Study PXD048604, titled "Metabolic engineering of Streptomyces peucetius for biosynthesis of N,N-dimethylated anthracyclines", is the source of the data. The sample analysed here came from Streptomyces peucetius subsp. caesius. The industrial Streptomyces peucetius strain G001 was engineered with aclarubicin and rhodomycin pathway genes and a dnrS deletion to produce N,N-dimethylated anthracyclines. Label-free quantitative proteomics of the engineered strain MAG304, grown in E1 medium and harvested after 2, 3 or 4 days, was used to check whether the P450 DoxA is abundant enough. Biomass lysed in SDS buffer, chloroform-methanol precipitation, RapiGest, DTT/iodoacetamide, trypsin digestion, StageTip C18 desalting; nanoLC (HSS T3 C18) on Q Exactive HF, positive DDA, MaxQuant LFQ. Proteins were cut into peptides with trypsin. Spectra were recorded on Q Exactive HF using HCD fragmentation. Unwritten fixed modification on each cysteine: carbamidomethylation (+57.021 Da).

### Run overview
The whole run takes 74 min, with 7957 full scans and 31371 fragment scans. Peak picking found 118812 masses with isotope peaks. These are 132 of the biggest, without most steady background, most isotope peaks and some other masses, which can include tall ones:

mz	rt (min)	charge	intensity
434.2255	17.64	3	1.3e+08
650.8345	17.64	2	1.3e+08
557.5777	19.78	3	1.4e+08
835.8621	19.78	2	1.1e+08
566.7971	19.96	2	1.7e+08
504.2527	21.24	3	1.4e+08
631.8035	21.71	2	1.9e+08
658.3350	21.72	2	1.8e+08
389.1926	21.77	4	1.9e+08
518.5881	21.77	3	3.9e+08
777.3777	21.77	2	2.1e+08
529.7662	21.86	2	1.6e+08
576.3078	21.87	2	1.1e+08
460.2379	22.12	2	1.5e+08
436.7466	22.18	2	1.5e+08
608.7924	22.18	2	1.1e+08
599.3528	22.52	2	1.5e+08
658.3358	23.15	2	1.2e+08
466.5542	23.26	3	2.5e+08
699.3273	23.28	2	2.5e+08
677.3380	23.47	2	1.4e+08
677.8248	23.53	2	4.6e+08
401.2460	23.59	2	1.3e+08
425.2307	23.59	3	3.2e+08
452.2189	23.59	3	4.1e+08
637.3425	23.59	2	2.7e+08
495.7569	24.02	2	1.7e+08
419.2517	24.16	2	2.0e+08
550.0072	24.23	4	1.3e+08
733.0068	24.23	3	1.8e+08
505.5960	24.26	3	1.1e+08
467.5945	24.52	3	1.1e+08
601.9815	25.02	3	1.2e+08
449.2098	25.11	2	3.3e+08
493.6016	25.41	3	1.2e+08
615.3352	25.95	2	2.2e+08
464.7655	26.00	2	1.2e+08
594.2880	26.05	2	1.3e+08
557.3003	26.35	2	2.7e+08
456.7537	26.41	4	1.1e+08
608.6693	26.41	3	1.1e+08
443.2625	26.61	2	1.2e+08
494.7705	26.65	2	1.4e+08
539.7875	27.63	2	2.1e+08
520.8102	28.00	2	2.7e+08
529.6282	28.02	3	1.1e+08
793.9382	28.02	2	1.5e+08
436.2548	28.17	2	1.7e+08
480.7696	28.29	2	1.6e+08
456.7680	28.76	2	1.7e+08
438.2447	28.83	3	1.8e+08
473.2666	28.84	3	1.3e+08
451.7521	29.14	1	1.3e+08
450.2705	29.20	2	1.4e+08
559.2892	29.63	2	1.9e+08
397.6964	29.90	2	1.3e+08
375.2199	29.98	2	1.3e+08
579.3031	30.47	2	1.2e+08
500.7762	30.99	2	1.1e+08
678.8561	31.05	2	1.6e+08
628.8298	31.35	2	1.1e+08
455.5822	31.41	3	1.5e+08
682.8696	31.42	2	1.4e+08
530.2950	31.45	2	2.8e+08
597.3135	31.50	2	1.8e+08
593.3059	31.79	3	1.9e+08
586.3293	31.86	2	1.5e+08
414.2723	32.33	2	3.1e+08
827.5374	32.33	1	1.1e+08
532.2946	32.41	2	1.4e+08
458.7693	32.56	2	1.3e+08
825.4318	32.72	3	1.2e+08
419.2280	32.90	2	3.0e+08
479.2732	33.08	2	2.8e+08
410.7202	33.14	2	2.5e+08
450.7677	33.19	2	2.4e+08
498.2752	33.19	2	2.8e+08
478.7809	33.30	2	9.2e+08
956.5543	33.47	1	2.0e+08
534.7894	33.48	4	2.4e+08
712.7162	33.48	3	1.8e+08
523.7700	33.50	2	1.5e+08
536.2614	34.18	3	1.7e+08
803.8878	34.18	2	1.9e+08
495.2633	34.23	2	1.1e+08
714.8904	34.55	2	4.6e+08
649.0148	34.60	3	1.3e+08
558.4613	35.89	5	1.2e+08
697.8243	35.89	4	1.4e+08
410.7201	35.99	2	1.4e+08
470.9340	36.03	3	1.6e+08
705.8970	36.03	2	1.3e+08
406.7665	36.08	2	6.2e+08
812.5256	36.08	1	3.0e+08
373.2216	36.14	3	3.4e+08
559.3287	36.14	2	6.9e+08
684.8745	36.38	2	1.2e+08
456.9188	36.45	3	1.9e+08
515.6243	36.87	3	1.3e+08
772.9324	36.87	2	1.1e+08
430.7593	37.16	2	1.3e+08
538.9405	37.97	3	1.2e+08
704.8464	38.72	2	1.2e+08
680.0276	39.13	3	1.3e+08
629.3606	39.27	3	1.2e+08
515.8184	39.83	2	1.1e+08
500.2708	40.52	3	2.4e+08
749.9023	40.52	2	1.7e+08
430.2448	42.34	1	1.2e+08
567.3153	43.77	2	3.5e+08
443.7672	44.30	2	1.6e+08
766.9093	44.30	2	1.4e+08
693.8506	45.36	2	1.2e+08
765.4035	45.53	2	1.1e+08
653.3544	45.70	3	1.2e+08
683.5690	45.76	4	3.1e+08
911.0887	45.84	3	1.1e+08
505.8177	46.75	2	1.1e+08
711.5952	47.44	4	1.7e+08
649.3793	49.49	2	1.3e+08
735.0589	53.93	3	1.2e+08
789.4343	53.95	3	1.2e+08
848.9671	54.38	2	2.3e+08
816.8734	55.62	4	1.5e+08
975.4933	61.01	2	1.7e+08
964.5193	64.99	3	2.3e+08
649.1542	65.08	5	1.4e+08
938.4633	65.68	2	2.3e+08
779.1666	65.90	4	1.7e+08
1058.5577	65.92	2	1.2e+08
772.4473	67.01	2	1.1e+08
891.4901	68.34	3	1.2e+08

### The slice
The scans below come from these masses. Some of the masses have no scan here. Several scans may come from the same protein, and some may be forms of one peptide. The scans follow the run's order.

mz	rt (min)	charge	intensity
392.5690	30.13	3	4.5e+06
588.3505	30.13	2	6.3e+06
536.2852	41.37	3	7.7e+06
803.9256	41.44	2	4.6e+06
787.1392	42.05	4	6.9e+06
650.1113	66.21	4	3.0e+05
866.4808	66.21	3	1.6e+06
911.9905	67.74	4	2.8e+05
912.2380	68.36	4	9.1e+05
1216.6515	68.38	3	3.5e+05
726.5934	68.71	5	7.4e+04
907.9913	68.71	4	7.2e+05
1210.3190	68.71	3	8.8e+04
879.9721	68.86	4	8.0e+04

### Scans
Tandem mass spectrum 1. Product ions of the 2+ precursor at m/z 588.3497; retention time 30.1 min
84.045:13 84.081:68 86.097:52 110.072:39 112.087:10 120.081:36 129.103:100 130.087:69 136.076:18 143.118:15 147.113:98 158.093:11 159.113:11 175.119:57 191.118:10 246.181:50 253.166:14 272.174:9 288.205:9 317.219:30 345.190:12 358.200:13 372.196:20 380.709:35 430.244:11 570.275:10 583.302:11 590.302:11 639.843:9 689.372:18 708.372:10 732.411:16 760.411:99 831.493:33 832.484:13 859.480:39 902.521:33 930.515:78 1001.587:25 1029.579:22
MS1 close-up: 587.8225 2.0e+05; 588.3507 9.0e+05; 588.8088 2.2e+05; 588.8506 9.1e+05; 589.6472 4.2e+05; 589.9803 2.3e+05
Matched peaks:
y1 147.113
y2 246.181
y3 317.219
b6 689.372
b6^2 345.190
b7 760.411
b7^2 380.709
b8 859.480
b8^2 430.244
b9 930.515
b10 1029.579
y1-18 129.103
y1-17 130.087
b2-17 253.166
b7-17^2 372.196
a7 732.411
a9 902.521
a10 1001.587
imm. K-17 84.081
imm. L/I 86.097
imm. R-17 112.087
imm. F 120.081
Candidate: IRGTFNAVAVK 99%

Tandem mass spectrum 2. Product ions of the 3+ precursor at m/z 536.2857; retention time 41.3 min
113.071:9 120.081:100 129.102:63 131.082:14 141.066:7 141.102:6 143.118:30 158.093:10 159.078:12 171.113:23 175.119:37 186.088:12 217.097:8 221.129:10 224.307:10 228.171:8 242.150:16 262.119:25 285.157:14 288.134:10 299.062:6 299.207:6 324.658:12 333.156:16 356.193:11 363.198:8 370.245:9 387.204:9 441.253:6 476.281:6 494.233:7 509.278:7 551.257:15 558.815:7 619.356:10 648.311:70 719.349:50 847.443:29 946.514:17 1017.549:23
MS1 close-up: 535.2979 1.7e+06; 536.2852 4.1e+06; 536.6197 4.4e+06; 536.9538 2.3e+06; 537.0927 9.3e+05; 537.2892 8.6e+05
Matched peaks:
y1 175.119
y4 494.233
y5 551.257
y6 648.311
y6^2 324.658
y7 719.349
y8 847.443
y9 946.514
y10 1017.549
y10^2 509.278
y11^2 558.815
b2 159.078
y1-17 158.093
b2-18 141.066
b3-18 288.134
a2 131.082
int(AV-28) 143.118
int(AV) 171.113
int(NA) 186.088
int(VK) 228.171
int(AVA) 242.150
int(FN) 262.119
int(NAV) 285.157
int(AVK) 299.207
int(FNA) 333.156
int(NAVA) 356.193
int(AVKA) 370.245
imm. F 120.081
Candidate: GTFNAVAVKAPGFGDR 99%

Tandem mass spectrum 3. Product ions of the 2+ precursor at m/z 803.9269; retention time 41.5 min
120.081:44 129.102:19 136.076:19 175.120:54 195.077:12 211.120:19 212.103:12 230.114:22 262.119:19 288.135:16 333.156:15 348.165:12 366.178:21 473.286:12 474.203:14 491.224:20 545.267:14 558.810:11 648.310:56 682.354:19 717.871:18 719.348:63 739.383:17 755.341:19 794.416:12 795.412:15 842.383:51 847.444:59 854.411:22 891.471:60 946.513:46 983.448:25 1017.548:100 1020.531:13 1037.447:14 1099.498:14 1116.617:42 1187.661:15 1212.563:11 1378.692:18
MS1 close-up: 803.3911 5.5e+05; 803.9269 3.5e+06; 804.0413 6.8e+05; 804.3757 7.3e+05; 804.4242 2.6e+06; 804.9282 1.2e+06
Same neutral mass as scan 2, at another charge and at about the same time. Recurring here: scan 2's y1, y6, y7, y8, y9, y10 and y11^2.
Matched peaks:
y1 175.120
y6 648.310
y7 719.348
y8 847.444
y9 946.513
y10 1017.548
y11 1116.617
y11^2 558.810
y12 1187.661
b5 491.224
b3-18 288.135
b5-17 474.203
precursor-17^2 795.412
int(FN) 262.119
int(FNA) 333.156
imm. F 120.081
Candidate: GTFNAVAVKAPGFGDR 99%

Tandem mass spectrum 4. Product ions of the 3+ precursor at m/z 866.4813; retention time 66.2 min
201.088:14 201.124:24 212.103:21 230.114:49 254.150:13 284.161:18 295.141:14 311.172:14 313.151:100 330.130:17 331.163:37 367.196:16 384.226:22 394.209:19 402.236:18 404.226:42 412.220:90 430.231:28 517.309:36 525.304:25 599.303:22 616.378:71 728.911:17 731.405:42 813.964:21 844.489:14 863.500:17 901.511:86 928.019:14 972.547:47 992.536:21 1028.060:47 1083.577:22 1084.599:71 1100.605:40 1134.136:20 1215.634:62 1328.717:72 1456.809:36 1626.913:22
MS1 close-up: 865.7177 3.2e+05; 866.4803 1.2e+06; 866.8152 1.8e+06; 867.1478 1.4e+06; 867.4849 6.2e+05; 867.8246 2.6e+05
Matched peaks:
y4 404.226
y5 517.309
y6 616.378
y7 731.405
y8 844.489
y9 901.511
y10 972.547
y11 1100.605
y12 1215.634
y13 1328.717
y14 1456.809
y14^2 728.911
y16 1626.913
y16^2 813.964
y17^2 863.500
y18^2 928.019
y19^2 992.536
y20^2 1028.060
y21^2 1084.599
y22^2 1134.136
b3 230.114
b4 331.163
b5 430.231
y11-17 1083.577
b3-18 212.103
b4-18 313.151
b5-18 412.220
b6-18 525.304
a5 402.236
int(AE) 201.088
int(TV) 201.124
int(AEE) 330.130
Candidate: TGATVIAEEVGLKLDQAGLDVLGTAR 99%

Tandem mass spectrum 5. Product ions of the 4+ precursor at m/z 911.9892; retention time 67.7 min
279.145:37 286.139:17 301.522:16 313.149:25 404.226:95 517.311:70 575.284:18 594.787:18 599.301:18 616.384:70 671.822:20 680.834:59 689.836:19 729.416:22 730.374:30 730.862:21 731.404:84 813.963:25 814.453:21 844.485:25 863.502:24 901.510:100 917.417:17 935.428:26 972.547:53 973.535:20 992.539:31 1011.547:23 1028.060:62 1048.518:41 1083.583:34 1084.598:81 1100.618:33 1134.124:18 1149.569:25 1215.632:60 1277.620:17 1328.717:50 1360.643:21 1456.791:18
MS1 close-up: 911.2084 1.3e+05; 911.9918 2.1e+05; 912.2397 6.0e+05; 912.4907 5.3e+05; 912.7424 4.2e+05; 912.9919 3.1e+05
Compared with scan 4, the neutral mass is about 1047.51 Da heavier. Recurring here: that scan's y13, y14, y16^2, y17^2, y19^2, y20^2, y21^2 and y22^2. Moved by the same mass: that scan's b3 to 1277.620 (b13 here).
Matched peaks:
y4 404.226
y5 517.311
y6 616.384
y7 731.404
y8 844.485
y9 901.510
y10 972.547
y11 1100.618
y12 1215.632
y13 1328.717
y14 1456.791
y16^2 813.963
y17^2 863.502
y19^2 992.539
y20^2 1028.060
y21^2 1084.598
y22^2 1134.124
b9 935.428
b10 1048.518
b11 1149.569
b11^2 575.284
b13 1277.620
b14^2 689.836
y11-17 1083.583
b9-18 917.417
b12-18^2 594.787
b14-18 1360.643
b14-18^2 680.834
b15-18^2 730.374
b15-17^2 730.862
int(LGD) 286.139
Candidate: KAMLGDM(+15.99)ATLTGATVIAEEVGLKLDQAGLDVLGTAR 60%; KAM(+15.99)LGDMATLTGATVIAEEVGLKLDQAGLDVLGTAR 35%
Positional isomers that this scan does not fully resolve.

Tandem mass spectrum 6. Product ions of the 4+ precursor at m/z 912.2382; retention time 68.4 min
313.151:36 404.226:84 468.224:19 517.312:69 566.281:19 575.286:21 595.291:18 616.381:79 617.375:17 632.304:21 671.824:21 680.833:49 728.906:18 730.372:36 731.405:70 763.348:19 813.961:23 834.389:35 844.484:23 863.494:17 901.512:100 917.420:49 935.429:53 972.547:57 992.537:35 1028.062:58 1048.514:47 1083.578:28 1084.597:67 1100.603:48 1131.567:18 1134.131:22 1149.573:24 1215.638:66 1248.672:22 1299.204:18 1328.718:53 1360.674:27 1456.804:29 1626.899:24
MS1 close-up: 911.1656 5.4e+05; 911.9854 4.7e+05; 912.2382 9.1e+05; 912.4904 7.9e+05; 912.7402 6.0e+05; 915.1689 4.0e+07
Matched peaks:
y4 404.226
y5 517.312
y6 616.381
y7 731.405
y8 844.484
y9 901.512
y10 972.547
y11 1100.603
y12 1215.638
y13 1328.718
y14 1456.804
y14^2 728.906
y16 1626.899
y16^2 813.961
y17^2 863.494
y19^2 992.537
y20^2 1028.062
y21^2 1084.597
y22^2 1134.131
y25^2 1248.672
y26^2 1299.204
b6 632.304
b7 763.348
b8 834.389
b9 935.429
b9^2 468.224
b10 1048.514
b11 1149.573
b11^2 575.286
y11-17 1083.578
b9-18 917.420
b11-18 1131.567
b11-18^2 566.281
b12-17^2 595.291
b14-18 1360.674
b14-18^2 680.833
b15-18^2 730.372
Candidate: KAM(+15.99)LGDMATLTGATVIAEEVGLKLDQAGLDVLGTAR at M+1 95%; KAMLGDM(+15.99)ATLTGATVIAEEVGLKLDQAGLDVLGTAR at M+1 5%
Positional isomers that this scan does not fully resolve.

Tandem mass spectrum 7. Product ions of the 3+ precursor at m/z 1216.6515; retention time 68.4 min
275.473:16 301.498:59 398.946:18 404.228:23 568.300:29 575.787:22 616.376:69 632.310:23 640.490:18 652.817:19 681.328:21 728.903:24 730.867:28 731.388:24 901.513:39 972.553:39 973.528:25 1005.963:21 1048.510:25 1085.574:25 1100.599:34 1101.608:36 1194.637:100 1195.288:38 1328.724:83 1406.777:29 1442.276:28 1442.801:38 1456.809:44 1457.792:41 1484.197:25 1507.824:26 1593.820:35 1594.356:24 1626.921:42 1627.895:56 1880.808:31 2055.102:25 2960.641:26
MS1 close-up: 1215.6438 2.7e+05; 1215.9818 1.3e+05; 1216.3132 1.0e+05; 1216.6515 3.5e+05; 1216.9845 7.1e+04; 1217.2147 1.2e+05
Matched peaks:
y4 404.228
y6 616.376
y9 901.513
y10 972.553
y11 1100.599
y13 1328.724
y14 1456.809
y14^2 728.903
y16 1626.921
y20 2055.102
b6 632.310
b10 1048.510
b29^2 1457.792
b11-64 1085.574
b14-17^2 681.328
b15-17^2 730.867
y11+i 1101.608
Candidate: KAM(+15.99)LGDMATLTGATVIAEEVGLKLDQAGLDVLGTAR at M+3 85%; KAMLGDM(+15.99)ATLTGATVIAEEVGLKLDQAGLDVLGTAR at M+3 5%
Positional isomers that this scan does not fully resolve.

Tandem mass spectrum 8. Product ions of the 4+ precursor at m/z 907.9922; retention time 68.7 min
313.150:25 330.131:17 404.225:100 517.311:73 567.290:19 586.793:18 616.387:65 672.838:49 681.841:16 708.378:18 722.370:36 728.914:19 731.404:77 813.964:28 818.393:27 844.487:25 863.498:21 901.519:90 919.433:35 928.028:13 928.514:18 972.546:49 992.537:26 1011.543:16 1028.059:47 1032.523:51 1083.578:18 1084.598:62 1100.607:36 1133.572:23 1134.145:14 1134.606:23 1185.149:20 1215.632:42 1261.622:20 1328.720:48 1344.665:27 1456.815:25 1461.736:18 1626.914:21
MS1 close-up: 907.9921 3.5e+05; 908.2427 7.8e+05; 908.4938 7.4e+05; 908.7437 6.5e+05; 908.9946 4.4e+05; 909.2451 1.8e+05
Against scan 4, the neutral mass is about 1031.52 Da heavier. Recurring here: scan 4's y16, y16^2, y17^2, y18^2, y19^2, y20^2, y21^2 and y22^2. Moved by the same mass: scan 4's b3 to 1261.622 (b13 here), b5 to 1461.736 (b15 here).
Matched peaks:
y4 404.225
y5 517.311
y6 616.387
y7 731.404
y8 844.487
y9 901.519
y10 972.546
y11 1100.607
y12 1215.632
y13 1328.720
y14 1456.815
y14^2 728.914
y16 1626.914
y16^2 813.964
y17^2 863.498
y18^2 928.028
y19^2 992.537
y20^2 1028.059
y21^2 1084.598
y22^2 1134.145
b8 818.393
b9 919.433
b10 1032.523
b11 1133.572
b11^2 567.290
b13 1261.622
b14^2 681.841
b15 1461.736
y11-17 1083.578
b12-18^2 586.793
b14-18 1344.665
b14-18^2 672.838
b15-18^2 722.370
int(AEE) 330.131
Candidate: KAMLGDMATLTGATVIAEEVGLKLDQAGLDVLGTAR 99%

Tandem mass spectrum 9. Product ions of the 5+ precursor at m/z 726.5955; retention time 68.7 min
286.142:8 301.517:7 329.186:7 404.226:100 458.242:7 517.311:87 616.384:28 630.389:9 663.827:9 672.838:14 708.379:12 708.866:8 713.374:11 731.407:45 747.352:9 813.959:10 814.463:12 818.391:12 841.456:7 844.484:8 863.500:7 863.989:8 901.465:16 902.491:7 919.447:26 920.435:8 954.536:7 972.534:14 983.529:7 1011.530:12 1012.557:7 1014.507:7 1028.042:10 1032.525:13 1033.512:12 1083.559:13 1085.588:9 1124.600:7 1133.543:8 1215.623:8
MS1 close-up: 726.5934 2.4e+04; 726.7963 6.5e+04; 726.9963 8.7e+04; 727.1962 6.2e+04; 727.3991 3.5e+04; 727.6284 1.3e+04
The same neutral mass as scan 8, in a different charge state and at about the same time. The peaks in common include that scan's y6, y7, y8, y10, y12, y16^2, y17^2 and y20^2.
Matched peaks:
y4 404.226
y5 517.311
y6 616.384
y7 731.407
y8 844.484
y10 972.534
y12 1215.623
y16^2 813.959
y17^2 863.500
y20^2 1028.042
b7 747.352
b8 818.391
b9 919.447
b10 1032.525
y10-18 954.536
y11-17 1083.559
y19-18^2 983.529
b10-18 1014.507
b14-18^2 672.838
int(LGD) 286.142
y16^2+i 814.463
Candidate: KAMLGDMATLTGATVIAEEVGLKLDQAGLDVLGTAR 90%

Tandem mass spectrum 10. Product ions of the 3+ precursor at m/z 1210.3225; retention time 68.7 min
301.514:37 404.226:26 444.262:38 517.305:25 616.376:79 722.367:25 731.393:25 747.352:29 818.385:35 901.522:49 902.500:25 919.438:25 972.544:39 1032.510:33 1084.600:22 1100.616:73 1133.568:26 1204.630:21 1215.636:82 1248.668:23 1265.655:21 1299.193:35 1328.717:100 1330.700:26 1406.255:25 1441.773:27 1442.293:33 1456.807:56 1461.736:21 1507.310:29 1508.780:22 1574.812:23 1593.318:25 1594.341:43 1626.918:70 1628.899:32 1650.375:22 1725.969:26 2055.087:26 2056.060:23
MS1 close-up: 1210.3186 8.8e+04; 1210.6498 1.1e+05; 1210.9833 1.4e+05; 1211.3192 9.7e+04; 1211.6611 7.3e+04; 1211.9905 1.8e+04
Same neutral mass as scan 9, at another charge and at about the same time. Shared peaks include that scan's b9, b10, y4, y5, y6, y7, y10 and y12.
Matched peaks:
y4 404.226
y5 517.305
y6 616.376
y7 731.393
y9 901.522
y10 972.544
y11 1100.616
y12 1215.636
y13 1328.717
y14 1456.807
y16 1626.918
y17 1725.969
y20 2055.087
y21^2 1084.600
y25^2 1248.668
y26^2 1299.193
y28^2 1406.255
y29^2 1441.773
y32^2 1593.318
b4 444.262
b7 747.352
b8 818.385
b9 919.438
b10 1032.510
b11 1133.568
b15 1461.736
b16 1574.812
b30^2 1507.310
b15-18^2 722.367
precursor-17^3 1204.630
Candidate: KAMLGDMATLTGATVIAEEVGLKLDQAGLDVLGTAR 99%

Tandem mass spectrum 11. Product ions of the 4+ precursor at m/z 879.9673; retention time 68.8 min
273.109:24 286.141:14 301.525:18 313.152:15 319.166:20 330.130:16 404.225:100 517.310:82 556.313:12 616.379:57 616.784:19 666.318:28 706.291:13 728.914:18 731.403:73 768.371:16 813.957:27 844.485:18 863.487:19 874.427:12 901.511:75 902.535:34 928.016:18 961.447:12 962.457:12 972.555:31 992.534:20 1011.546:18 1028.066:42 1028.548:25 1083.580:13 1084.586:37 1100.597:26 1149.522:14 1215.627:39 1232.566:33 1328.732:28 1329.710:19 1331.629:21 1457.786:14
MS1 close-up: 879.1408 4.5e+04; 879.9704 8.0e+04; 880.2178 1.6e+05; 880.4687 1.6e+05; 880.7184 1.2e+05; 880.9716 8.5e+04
Compared with scan 8, the neutral mass is about 112.10 Da lighter. Recurring here: that scan's y13, y14^2, y16^2, y17^2, y18^2, y19^2, y20^2 and y21^2. Moved by the same mass: that scan's b8 to 706.291 (b7 here), b13 to 1149.522 (b12 here).
Matched peaks:
y4 404.225
y5 517.310
y6 616.379
y7 731.403
y8 844.485
y9 901.511
y10 972.555
y11 1100.597
y12 1215.627
y13 1328.732
y14^2 728.914
y16^2 813.957
y17^2 863.487
y18^2 928.016
y19^2 992.534
y20^2 1028.066
y21^2 1084.586
b7 706.291
b12 1149.522
y11-17 1083.580
b13-18 1232.566
b14-18 1331.629
int(LGD) 286.141
int(AEE) 330.130
Candidate: AMLGDM(+15.99)ATLTGATVIAEEVGLKLDQAGLDVLGTAR 55%; AM(+15.99)LGDMATLTGATVIAEEVGLKLDQAGLDVLGTAR 40%
Positional isomers that this scan does not fully resolve.

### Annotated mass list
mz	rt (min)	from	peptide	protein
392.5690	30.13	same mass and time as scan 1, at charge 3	IRGTFNAVAVK	groL
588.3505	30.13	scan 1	IRGTFNAVAVK	groL
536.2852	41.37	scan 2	GTFNAVAVKAPGFGDR	groL
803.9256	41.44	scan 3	GTFNAVAVKAPGFGDR	groL
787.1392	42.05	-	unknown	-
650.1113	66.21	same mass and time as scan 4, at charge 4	TGATVIAEEVGLKLDQAGLDVLGTAR	groL
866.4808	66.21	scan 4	TGATVIAEEVGLKLDQAGLDVLGTAR	groL
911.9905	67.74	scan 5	KAMLGDM(+15.99)ATLTGATVIAEEVGLKLDQAGLDVLGTAR (site uncertain)	groL
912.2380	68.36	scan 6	KAM(+15.99)LGDMATLTGATVIAEEVGLKLDQAGLDVLGTAR at M+1 (site uncertain)	groL
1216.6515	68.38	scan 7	KAM(+15.99)LGDMATLTGATVIAEEVGLKLDQAGLDVLGTAR at M+3 (site uncertain)	groL
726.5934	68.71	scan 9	KAMLGDMATLTGATVIAEEVGLKLDQAGLDVLGTAR	groL
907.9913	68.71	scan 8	KAMLGDMATLTGATVIAEEVGLKLDQAGLDVLGTAR	groL
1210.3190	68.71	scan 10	KAMLGDMATLTGATVIAEEVGLKLDQAGLDVLGTAR	groL
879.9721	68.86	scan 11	AMLGDM(+15.99)ATLTGATVIAEEVGLKLDQAGLDVLGTAR (site uncertain)	groL

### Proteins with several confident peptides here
- Scans 1, 2, 3, 4, 5, 6, 7, 8, 9, 10 and 11: 5 peptides of Chaperonin GroEL (groL, A0ABY6IDB0). These scans cover residues 267-284 and 286-321 of its 542 residues.